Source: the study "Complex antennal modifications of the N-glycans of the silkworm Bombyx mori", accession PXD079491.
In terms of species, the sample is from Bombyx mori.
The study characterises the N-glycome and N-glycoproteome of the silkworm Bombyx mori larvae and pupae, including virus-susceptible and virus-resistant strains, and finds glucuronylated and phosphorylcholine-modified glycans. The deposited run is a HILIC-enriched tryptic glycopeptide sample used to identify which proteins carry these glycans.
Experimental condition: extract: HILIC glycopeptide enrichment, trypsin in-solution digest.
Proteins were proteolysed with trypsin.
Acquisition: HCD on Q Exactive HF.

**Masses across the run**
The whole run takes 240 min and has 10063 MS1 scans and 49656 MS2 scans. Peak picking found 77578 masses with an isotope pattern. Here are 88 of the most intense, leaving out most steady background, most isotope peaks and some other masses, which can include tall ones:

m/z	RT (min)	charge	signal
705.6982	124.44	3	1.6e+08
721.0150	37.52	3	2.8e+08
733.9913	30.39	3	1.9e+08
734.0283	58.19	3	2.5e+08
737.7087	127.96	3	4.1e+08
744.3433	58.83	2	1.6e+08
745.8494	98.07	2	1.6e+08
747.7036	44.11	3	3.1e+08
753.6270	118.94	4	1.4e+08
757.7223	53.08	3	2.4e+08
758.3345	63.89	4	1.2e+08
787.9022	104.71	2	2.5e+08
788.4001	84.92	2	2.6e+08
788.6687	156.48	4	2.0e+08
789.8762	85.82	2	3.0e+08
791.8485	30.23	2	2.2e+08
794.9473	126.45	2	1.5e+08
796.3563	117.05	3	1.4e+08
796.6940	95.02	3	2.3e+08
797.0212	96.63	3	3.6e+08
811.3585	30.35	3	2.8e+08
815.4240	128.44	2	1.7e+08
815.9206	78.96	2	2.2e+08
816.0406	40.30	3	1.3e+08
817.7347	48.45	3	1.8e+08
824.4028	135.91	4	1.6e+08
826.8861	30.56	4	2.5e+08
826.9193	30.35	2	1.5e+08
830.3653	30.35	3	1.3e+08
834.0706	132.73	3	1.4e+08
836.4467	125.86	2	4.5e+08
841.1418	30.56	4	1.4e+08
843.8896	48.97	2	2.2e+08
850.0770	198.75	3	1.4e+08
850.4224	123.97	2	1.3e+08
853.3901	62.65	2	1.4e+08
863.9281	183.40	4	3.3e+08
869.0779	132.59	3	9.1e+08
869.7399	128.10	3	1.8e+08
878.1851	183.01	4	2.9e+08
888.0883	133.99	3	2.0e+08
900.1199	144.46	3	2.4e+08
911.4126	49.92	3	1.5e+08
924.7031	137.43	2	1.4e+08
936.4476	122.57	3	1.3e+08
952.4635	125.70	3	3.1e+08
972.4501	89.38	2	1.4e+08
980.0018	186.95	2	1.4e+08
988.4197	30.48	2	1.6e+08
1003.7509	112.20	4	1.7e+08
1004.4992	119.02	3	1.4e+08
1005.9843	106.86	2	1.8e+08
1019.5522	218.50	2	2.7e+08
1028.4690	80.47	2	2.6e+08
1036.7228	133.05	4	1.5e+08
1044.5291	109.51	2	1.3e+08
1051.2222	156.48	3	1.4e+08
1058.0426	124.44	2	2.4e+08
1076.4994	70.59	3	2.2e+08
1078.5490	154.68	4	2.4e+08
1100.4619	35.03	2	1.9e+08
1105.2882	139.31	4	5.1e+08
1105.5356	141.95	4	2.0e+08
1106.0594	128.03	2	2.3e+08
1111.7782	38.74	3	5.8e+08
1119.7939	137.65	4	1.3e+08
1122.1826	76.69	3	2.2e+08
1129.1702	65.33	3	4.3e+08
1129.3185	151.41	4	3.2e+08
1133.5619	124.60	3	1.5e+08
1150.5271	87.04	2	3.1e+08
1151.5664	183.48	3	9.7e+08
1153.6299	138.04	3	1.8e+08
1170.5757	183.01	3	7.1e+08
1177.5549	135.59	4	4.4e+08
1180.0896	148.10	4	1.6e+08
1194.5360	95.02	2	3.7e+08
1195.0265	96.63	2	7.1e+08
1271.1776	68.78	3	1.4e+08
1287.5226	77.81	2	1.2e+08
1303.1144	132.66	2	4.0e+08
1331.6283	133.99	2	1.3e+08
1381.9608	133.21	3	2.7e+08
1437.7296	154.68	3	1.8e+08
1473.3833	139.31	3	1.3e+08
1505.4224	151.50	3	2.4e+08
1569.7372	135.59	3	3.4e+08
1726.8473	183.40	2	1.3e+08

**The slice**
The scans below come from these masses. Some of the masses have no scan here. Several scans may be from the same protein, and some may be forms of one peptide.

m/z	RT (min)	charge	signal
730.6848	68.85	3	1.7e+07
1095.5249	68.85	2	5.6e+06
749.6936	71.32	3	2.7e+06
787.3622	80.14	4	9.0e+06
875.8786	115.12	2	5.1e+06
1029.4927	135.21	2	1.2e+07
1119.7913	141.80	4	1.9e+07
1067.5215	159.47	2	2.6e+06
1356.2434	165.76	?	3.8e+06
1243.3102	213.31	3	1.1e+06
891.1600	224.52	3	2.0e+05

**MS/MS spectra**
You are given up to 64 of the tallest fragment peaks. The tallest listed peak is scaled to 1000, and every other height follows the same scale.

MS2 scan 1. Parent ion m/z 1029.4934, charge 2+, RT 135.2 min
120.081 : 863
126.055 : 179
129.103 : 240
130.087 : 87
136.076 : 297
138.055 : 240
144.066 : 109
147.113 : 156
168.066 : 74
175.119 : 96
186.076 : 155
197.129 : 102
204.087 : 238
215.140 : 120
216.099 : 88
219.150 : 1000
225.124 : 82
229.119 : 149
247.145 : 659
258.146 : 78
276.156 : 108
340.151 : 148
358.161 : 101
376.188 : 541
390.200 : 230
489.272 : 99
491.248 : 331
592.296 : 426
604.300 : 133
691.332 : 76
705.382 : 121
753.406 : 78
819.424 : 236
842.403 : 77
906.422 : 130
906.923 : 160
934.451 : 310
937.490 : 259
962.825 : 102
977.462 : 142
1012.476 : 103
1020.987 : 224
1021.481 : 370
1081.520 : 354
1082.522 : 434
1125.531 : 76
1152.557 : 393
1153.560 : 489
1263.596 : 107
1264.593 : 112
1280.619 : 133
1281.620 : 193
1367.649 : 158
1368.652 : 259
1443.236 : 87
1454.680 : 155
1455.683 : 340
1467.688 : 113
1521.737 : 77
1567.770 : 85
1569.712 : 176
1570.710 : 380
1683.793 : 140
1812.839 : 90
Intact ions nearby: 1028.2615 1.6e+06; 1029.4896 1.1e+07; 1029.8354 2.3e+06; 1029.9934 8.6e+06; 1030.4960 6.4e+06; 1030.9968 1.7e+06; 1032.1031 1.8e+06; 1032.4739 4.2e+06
What each peak is: 147.113 -> y1; 276.156 -> y2; 390.200 -> y3; 491.248 -> y4; 592.296 -> y5; 705.382 -> y6; 819.424 -> y7; 934.451 -> y8; 1081.520 -> y9; 1152.557 -> y10; 1280.619 -> y11; 1367.649 -> y12; 1454.680 -> y13; 1569.712 -> y14; 247.145 -> b2; 376.188 -> b3; 489.272 -> b4; 604.300 -> b5; 691.332 -> b6; 906.422 -> b8; 977.462 -> b9; 129.103 -> y1-H2O; 130.087 -> y1-NH3; 258.146 -> y2-H2O; 1263.596 -> y11-NH3; 219.150 -> a2; 1020.987 -> prec-NH3 2+; 197.129 -> int LT-H2O; 215.140 -> int LT; 216.099 -> int SQ; 229.119 -> int VE; 340.151 -> int ELD-H2O; 358.161 -> int ELD; 120.081 -> imm F; 1021.481 -> prec-NH3 2+ isotope; 1082.522 -> y9 isotope; 1153.560 -> y10 isotope; 1264.593 -> y11-NH3 isotope; 1281.620 -> y11 isotope; 1368.652 -> y12 isotope
Putative peptide: FVELDSSQAFDNLTTNEK
How sure: 99%
Source protein: Dipeptidyl peptidase 3 (101739960, A0A8R1WH64)

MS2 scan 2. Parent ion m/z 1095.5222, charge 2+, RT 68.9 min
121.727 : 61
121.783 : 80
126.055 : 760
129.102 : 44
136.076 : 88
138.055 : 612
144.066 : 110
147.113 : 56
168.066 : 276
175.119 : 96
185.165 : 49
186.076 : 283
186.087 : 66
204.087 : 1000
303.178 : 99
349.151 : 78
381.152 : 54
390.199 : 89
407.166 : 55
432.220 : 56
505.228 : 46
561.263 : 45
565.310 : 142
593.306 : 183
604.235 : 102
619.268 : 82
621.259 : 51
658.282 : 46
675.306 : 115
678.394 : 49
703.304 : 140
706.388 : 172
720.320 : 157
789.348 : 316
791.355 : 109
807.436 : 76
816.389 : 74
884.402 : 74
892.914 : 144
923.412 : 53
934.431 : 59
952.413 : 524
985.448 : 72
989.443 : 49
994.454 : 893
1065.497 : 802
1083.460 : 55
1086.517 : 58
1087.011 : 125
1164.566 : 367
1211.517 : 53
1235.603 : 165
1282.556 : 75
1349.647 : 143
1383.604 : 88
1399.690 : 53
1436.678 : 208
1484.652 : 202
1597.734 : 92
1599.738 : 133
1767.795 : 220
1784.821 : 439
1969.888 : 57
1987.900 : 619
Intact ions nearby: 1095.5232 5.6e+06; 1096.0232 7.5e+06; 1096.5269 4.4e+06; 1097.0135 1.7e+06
What each peak is: 147.113 -> y1; 390.199 -> y3; 505.228 -> y4; 619.268 -> y5; 720.320 -> y6; 791.355 -> y7; 1083.460 -> y9; 1211.517 -> y10; 1282.556 -> y11; 1383.604 -> y12; 1484.652 -> y13; 1597.734 -> y14; 989.443 -> y17 2+; 593.306 -> b5; 706.388 -> b6; 807.436 -> b7; 1399.690 -> b12; 129.102 -> y1-H2O; 923.412 -> y16-H2O 2+; 185.165 -> a2; 565.310 -> a5; 678.394 -> a6; 1086.517 -> prec-H2O 2+; 1087.011 -> prec-NH3 2+; 136.076 -> imm Y
Putative peptide: IVNEHLTTAQEYATNDNEK
How sure: 99%
Source protein: Dipeptidyl peptidase 3 (101739960, A0A8R1WH64)

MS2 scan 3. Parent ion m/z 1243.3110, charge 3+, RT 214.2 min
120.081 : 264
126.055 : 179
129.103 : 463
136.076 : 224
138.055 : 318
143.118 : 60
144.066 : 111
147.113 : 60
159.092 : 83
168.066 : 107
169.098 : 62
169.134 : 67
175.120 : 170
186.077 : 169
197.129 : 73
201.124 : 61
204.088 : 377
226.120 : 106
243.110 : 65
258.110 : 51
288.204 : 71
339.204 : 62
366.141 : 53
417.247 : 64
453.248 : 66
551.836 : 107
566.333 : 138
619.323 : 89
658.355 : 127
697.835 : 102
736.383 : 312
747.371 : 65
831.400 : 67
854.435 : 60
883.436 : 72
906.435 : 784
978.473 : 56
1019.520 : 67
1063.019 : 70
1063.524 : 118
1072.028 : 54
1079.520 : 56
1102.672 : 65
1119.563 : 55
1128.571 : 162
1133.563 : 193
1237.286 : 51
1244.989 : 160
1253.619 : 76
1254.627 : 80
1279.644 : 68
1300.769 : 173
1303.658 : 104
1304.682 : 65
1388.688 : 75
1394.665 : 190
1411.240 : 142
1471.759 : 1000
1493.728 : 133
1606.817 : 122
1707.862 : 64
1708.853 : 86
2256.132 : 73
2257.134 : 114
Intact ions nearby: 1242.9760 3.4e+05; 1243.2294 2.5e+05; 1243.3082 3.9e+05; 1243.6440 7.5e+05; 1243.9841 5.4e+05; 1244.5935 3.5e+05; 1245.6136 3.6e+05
What each peak is: 175.120 -> y1; 288.204 -> y2; 417.247 -> y3; 906.435 -> y7; 1019.520 -> y8; 1133.563 -> y9; 1303.658 -> y11; 1471.759 -> y13; 736.383 -> y13 2+; 619.323 -> b5; 831.400 -> b7; 978.473 -> b8; 1079.520 -> b9; 1279.644 -> b11; 1394.665 -> b12; 697.835 -> b12 2+; 1493.728 -> b13; 747.371 -> b13 2+; 1606.817 -> b14; 1707.862 -> b15; 854.435 -> b15 2+; 1072.028 -> b20 2+; 2256.132 -> b21; 1128.571 -> b21 2+; 1411.240 -> b27 2+; 1063.019 -> b20-H2O 2+; 1119.563 -> b21-H2O 2+; 1237.286 -> prec-NH3 3+; 169.098 -> int PA; 201.124 -> int SL; 226.120 -> int PAG; 339.204 -> int GIPA; 453.248 -> int PAGIN; 566.333 -> int PAGINI; 120.081 -> imm F; 136.076 -> imm Y; 1063.524 -> b20-H2O 2+ isotope; 1708.853 -> b15 isotope; 2257.134 -> b21 isotope
Putative peptide: DSFLRPDFTSLDVLTFSGSGIPAGINIPNYDEIR isolated at M+1
How sure: 99%
Source protein: Dipeptidyl peptidase 3 (101739960, A0A8R1WH64)

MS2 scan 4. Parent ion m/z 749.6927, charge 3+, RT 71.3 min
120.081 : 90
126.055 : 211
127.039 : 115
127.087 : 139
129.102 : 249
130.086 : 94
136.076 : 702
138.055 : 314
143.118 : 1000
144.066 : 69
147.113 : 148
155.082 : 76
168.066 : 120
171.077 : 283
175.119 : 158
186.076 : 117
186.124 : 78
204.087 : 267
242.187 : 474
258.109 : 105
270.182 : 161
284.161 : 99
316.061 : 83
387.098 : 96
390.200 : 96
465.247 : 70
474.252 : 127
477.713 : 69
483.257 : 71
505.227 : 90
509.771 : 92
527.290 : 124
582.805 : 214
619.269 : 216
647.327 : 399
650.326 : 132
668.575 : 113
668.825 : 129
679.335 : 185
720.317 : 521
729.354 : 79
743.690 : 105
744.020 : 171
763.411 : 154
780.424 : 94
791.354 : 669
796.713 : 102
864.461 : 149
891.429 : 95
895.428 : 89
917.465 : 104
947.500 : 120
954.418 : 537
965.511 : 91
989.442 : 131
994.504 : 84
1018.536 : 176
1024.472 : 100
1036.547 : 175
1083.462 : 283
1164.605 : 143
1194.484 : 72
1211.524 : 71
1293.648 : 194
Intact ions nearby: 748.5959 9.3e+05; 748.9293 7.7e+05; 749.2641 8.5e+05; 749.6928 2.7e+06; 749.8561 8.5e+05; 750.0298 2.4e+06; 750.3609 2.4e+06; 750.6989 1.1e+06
What each peak is: 147.113 -> y1; 390.200 -> y3; 505.227 -> y4; 619.269 -> y5; 720.317 -> y6; 791.354 -> y7; 954.418 -> y8; 477.713 -> y8 2+; 1083.462 -> y9; 1211.524 -> y10; 989.442 -> y17 2+; 270.182 -> b2; 650.326 -> b5; 763.411 -> b6; 864.461 -> b7; 965.511 -> b8; 483.257 -> b8 2+; 1036.547 -> b9; 1164.605 -> b10; 582.805 -> b10 2+; 1293.648 -> b11; 647.327 -> b11 2+; 129.102 -> y1-H2O; 130.086 -> y1-NH3; 1194.484 -> y10-NH3; 947.500 -> b8-H2O; 474.252 -> b8-H2O 2+; 1018.536 -> b9-H2O; 509.771 -> b9-H2O 2+; 143.118 -> a1; 242.187 -> a2; 743.690 -> prec-H2O 3+; 744.020 -> prec-NH3 3+; 258.109 -> int QE; 136.076 -> imm Y
Putative peptide: (cam)-IVNEHLTTAQEYATNDNEK
How sure: 40%
Source protein: Dipeptidyl peptidase 3 (101739960, A0A8R1WH64), if the peptide is right

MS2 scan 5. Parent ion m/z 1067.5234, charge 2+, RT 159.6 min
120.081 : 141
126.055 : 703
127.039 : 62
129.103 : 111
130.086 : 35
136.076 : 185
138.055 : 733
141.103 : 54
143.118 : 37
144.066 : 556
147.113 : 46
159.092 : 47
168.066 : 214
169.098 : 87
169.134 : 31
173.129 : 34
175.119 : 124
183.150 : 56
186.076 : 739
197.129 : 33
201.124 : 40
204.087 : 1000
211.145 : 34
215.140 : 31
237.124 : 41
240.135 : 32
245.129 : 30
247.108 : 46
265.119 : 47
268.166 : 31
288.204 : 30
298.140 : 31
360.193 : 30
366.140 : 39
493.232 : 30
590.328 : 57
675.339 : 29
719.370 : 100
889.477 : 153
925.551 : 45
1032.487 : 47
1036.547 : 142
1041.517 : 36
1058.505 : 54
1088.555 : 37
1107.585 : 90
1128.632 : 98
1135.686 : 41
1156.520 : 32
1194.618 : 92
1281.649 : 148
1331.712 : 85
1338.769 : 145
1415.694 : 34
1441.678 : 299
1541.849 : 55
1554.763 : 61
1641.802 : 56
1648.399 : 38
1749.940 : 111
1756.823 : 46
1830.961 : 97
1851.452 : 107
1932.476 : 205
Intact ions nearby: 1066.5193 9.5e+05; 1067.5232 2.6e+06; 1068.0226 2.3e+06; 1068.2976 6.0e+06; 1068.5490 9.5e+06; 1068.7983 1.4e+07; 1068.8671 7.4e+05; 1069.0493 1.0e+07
What each peak is: 175.119 -> y1; 288.204 -> y2; 590.328 -> y5; 719.370 -> y6; 889.477 -> y8; 1036.547 -> y9; 1107.585 -> y10; 1194.618 -> y11; 1281.649 -> y12; 1441.678 -> y13; 1554.763 -> y14; 1641.802 -> y15; 1756.823 -> y16; 265.119 -> b2; 493.232 -> b4; 247.108 -> b2-H2O; 360.193 -> b3-H2O; 675.339 -> b6-H2O; 237.124 -> a2; 1058.505 -> prec-H2O 2+; 120.081 -> imm F; 136.076 -> imm Y
Putative peptide: YTLDSIC(cam)SSAFGIESNTLR
How sure: 99%
Source protein: unspecific monooxygenase (CYP6AE2, A3RIC0)

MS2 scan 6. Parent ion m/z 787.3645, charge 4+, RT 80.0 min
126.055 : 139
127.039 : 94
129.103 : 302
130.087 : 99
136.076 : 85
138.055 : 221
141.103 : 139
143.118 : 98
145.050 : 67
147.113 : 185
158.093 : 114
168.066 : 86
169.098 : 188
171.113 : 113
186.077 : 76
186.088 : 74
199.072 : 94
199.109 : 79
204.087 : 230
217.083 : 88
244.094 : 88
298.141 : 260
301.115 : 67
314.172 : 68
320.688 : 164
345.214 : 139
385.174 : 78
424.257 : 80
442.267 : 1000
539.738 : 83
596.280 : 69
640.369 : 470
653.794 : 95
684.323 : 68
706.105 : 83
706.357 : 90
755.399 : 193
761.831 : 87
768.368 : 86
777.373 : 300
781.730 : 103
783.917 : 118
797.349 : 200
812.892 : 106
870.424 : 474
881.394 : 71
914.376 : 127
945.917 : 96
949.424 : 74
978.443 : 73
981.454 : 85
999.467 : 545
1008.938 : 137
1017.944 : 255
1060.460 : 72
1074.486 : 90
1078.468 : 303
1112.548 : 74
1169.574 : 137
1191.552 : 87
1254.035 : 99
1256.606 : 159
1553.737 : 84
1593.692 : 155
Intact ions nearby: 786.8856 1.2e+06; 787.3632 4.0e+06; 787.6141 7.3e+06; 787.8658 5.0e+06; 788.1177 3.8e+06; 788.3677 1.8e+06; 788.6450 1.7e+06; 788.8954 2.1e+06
What each peak is: 147.113 -> y1; 345.214 -> y3; 442.267 -> y4; 640.369 -> y6; 320.688 -> y6 2+; 755.399 -> y7; 870.424 -> y8; 999.467 -> y9; 1112.548 -> y10; 1169.574 -> y11; 1256.606 -> y12; 1553.737 -> y15; 777.373 -> y15 2+; 812.892 -> y16 2+; 978.443 -> y19 2+; 949.424 -> b10; 1078.468 -> b11; 539.738 -> b11 2+; 1191.552 -> b12; 596.280 -> b12 2+; 653.794 -> b13 2+; 761.831 -> b15 2+; 1593.692 -> b16; 797.349 -> b16 2+; 881.394 -> b18 2+; 945.917 -> b19 2+; 1017.944 -> b21 2+; 1074.486 -> b22 2+; 1254.035 -> b25 2+; 129.103 -> y1-H2O; 130.087 -> y1-NH3; 424.257 -> y4-H2O; 981.454 -> y9-H2O; 684.323 -> y13-H2O 2+; 768.368 -> y15-H2O 2+; 199.109 -> b2-NH3; 1060.460 -> b11-H2O; 1008.938 -> b21-H2O 2+; 141.103 -> int AP-CO; 143.118 -> int GL-CO; 169.098 -> int AP; 171.113 -> int GL; 199.072 -> int SE-H2O; 217.083 -> int SE; 244.094 -> int EN; 298.141 -> int EAP; 385.174 -> int SEAP
Putative peptide: SKENSGTTGSEIDSEAPAESGLEDDPTPPTK
How sure: 98%
Source protein: Ribosome-binding protein 1 (A0A8R2DL96)

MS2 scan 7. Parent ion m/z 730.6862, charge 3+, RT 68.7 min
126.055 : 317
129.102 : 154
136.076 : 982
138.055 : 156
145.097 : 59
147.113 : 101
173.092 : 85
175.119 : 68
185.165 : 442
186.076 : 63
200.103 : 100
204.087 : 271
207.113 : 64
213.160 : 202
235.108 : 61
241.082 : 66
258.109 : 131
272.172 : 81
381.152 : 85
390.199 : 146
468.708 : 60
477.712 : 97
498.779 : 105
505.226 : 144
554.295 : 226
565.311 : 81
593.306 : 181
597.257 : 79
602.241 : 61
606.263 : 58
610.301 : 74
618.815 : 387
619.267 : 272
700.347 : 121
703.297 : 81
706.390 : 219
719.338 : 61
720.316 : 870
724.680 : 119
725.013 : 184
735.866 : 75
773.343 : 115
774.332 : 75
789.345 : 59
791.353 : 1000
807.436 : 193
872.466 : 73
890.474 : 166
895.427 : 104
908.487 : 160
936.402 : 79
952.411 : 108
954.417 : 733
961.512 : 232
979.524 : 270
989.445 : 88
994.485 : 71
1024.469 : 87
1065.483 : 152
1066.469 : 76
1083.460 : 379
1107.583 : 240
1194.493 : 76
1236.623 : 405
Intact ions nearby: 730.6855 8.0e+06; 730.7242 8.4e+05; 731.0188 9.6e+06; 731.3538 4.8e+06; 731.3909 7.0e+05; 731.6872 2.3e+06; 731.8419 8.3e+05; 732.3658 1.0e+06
Same neutral mass as scan 2, in a different charge state and at about the same time. Recurring here: that scan's y1, y3, y4, y5, y6, y7, y9 and y17 2+.
What each peak is: 147.113 -> y1; 390.199 -> y3; 505.226 -> y4; 619.267 -> y5; 720.316 -> y6; 791.353 -> y7; 954.417 -> y8; 477.712 -> y8 2+; 1083.460 -> y9; 606.263 -> y10 2+; 989.445 -> y17 2+; 213.160 -> b2; 593.306 -> b5; 706.390 -> b6; 807.436 -> b7; 908.487 -> b8; 979.524 -> b9; 1107.583 -> b10; 554.295 -> b10 2+; 1236.623 -> b11; 618.815 -> b11 2+; 700.347 -> b12 2+; 735.866 -> b13 2+; 129.102 -> y1-H2O; 602.241 -> y5-NH3; 703.297 -> y6-NH3; 773.343 -> y7-H2O; 774.332 -> y7-NH3; 936.402 -> y8-H2O; 468.708 -> y8-H2O 2+; 1194.493 -> y10-NH3; 597.257 -> y10-H2O 2+; 890.474 -> b8-H2O; 961.512 -> b9-H2O; 610.301 -> b11-NH3 2+; 185.165 -> a2; 565.311 -> a5; 724.680 -> prec-H2O 3+; 725.013 -> prec-NH3 3+; 145.097 -> int TA-CO; 173.092 -> int TA; 200.103 -> int AQ; 207.113 -> int YA-CO; 235.108 -> int YA; 258.109 -> int QE; 381.152 -> int NEH; 136.076 -> imm Y
Putative peptide: IVNEHLTTAQEYATNDNEK
How sure: 99%
Source protein: Dipeptidyl peptidase 3 (101739960, A0A8R1WH64)

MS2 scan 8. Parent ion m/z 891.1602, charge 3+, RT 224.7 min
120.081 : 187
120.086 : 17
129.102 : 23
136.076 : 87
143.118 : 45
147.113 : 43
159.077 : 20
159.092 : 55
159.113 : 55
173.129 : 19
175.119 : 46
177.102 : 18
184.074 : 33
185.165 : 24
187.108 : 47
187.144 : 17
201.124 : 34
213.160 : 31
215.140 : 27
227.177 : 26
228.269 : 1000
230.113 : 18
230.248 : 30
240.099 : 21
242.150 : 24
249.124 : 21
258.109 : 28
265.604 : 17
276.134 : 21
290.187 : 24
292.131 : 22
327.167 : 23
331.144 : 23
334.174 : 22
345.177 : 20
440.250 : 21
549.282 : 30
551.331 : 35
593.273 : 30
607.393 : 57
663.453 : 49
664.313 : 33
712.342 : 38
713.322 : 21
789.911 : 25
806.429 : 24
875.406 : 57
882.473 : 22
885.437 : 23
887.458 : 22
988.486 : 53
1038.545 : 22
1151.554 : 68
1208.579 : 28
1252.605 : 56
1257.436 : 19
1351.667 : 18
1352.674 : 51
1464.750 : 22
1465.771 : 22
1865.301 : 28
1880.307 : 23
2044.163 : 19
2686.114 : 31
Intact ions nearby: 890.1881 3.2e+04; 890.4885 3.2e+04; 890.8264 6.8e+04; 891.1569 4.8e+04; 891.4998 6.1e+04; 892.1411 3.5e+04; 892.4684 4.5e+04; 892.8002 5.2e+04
What each peak is: 175.119 -> y1; 549.282 -> y4; 712.342 -> y5; 875.406 -> y6; 988.486 -> y7; 1151.554 -> y8; 1252.605 -> y9; 1351.667 -> y10; 1464.750 -> y11; 187.108 -> b2; 345.177 -> b4; 327.167 -> b4-H2O; 440.250 -> b5-H2O; 159.113 -> a2; 120.081 -> imm F; 136.076 -> imm Y; 159.092 -> imm W; 1352.674 -> y10 isotope
Putative peptide: SVSALVFAAFVLLVTYIYYWSTR isolated at M+2
How sure: 99%
Source protein: unspecific monooxygenase (CYP6AE2, A3RIC0)

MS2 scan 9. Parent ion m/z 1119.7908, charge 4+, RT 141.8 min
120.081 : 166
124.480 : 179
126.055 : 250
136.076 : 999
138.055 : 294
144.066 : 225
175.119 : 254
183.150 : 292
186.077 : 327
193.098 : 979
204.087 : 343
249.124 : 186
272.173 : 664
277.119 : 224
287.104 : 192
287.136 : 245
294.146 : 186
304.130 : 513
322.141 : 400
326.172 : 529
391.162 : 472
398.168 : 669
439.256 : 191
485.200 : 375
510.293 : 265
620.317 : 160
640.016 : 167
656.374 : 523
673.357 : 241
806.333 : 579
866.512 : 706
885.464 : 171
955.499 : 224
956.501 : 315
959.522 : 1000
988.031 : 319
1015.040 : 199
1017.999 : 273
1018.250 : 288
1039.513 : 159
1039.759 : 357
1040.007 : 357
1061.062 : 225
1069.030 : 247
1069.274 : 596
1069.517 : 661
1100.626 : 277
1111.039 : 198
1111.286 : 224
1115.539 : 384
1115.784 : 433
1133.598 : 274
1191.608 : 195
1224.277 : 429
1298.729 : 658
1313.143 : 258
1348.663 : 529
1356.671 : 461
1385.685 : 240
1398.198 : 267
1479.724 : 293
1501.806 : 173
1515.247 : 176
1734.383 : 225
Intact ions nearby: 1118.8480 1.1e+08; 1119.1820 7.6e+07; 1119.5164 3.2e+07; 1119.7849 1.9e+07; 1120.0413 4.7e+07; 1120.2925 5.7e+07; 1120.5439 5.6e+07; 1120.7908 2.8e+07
What each peak is: nothing assigned
Putative peptide: unidentified

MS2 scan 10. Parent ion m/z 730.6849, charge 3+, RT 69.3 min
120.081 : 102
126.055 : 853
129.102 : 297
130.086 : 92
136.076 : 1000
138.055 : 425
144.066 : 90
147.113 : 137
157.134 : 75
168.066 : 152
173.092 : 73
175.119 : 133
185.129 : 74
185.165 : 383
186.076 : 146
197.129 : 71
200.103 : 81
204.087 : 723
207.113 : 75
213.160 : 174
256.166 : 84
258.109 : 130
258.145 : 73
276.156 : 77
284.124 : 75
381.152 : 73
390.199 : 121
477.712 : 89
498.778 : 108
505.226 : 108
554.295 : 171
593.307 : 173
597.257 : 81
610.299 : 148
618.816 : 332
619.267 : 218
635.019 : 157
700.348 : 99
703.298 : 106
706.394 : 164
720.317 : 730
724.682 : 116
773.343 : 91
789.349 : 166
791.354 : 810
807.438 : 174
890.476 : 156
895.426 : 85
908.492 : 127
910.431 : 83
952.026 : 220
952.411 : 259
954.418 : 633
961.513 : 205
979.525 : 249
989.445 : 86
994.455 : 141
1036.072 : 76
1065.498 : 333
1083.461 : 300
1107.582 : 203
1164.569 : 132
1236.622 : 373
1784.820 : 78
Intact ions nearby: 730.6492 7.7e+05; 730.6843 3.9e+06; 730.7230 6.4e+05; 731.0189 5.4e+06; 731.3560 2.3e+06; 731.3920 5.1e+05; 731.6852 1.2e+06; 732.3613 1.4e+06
The same neutral mass as scan 2, at another charge and at about the same time. The peaks in common include that scan's y1, y3, y4, y5, y6, y7, y9 and y17 2+.
What each peak is: 147.113 -> y1; 276.156 -> y2; 390.199 -> y3; 505.226 -> y4; 619.267 -> y5; 720.317 -> y6; 791.354 -> y7; 954.418 -> y8; 477.712 -> y8 2+; 1083.461 -> y9; 989.445 -> y17 2+; 213.160 -> b2; 593.307 -> b5; 706.394 -> b6; 807.438 -> b7; 908.492 -> b8; 979.525 -> b9; 1107.582 -> b10; 554.295 -> b10 2+; 1236.622 -> b11; 618.816 -> b11 2+; 700.348 -> b12 2+; 129.102 -> y1-H2O; 130.086 -> y1-NH3; 258.145 -> y2-H2O; 773.343 -> y7-H2O; 597.257 -> y10-H2O 2+; 890.476 -> b8-H2O; 961.513 -> b9-H2O; 610.299 -> b11-NH3 2+; 185.165 -> a2; 724.682 -> prec-H2O 3+; 173.092 -> int TA; 200.103 -> int AQ; 258.109 -> int QE; 381.152 -> int NEH; 136.076 -> imm Y
Putative peptide: IVNEHLTTAQEYATNDNEK
How sure: 99%
Source protein: Dipeptidyl peptidase 3 (101739960, A0A8R1WH64)

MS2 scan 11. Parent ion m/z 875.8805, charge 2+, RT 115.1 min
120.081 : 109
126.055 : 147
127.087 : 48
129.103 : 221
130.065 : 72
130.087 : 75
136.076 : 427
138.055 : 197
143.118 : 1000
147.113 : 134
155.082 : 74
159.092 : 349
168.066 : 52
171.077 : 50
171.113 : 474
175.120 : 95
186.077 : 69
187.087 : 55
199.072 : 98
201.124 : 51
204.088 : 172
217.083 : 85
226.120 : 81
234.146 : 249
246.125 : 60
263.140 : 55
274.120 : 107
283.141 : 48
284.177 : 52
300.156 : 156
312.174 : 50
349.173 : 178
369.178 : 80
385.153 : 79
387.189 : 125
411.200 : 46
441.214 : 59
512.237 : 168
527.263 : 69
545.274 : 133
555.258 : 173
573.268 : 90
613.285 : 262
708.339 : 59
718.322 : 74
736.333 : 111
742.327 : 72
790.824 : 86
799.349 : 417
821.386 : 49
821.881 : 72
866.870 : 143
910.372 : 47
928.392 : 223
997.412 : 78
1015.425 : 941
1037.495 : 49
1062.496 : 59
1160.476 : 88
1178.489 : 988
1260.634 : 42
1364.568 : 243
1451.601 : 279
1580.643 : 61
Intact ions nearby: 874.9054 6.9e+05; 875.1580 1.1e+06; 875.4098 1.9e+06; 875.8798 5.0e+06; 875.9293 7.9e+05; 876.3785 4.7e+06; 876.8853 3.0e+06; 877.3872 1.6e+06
What each peak is: 147.113 -> y1; 234.146 -> y2; 349.173 -> y3; 512.237 -> y4; 613.285 -> y5; 742.327 -> y6; 799.349 -> y7; 928.392 -> y8; 1015.425 -> y9; 1178.489 -> y10; 1364.568 -> y11; 1451.601 -> y12; 1580.643 -> y13; 790.824 -> y13 2+; 171.113 -> b2; 300.156 -> b3; 387.189 -> b4; 573.268 -> b5; 736.333 -> b6; 129.103 -> y1-H2O; 130.087 -> y1-NH3; 997.412 -> y9-H2O; 1160.476 -> y10-H2O; 369.178 -> b4-H2O; 555.258 -> b5-H2O; 718.322 -> b6-H2O; 143.118 -> a2; 545.274 -> a5; 708.339 -> a6; 866.870 -> prec-H2O 2+; 199.072 -> int ES-H2O; 217.083 -> int ES; 246.125 -> int SW-CO; 274.120 -> int SW; 136.076 -> imm Y; 159.092 -> imm W
Putative peptide: GIESWYSEGETYDSK
How sure: 99%
Source protein: Dipeptidyl peptidase 3 (101739960, A0A8R1WH64)

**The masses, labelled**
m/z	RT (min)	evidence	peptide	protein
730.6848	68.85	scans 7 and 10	IVNEHLTTAQEYATNDNEK	Dipeptidyl peptidase 3 (A0A8R1WH64)
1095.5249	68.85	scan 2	IVNEHLTTAQEYATNDNEK	Dipeptidyl peptidase 3 (A0A8R1WH64)
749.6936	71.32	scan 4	(cam)-IVNEHLTTAQEYATNDNEK (only a guess)	Dipeptidyl peptidase 3 (A0A8R1WH64), if the peptide is right
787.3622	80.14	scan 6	SKENSGTTGSEIDSEAPAESGLEDDPTPPTK	Ribosome-binding protein 1 (A0A8R2DL96)
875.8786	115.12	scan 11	GIESWYSEGETYDSK	Dipeptidyl peptidase 3 (A0A8R1WH64)
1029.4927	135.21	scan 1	FVELDSSQAFDNLTTNEK	Dipeptidyl peptidase 3 (A0A8R1WH64)
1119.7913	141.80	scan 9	unknown	-
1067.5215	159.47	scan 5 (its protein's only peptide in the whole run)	YTLDSIC(cam)SSAFGIESNTLR	CYP6AE2 (rests on one peptide)
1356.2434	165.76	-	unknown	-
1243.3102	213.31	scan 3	DSFLRPDFTSLDVLTFSGSGIPAGINIPNYDEIR isolated at M+1	Dipeptidyl peptidase 3 (A0A8R1WH64)
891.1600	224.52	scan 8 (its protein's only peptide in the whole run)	SVSALVFAAFVLLVTYIYYWSTR isolated at M+2	CYP6AE2 (rests on one peptide)

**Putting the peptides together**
- Scans 1, 2, 3, 7, 10 and 11: 4 peptides of Dipeptidyl peptidase 3 (101739960, A0A8R1WH64). These scans cover residues 60-77, 298-316, 407-440 and 523-537 of its 766 residues. Scan 4 may belong here too.
- Scans 5 and 8: 2 peptides of unspecific monooxygenase (CYP6AE2, A3RIC0). These scans cover residues 2-24 and 181-199 of its 523 residues.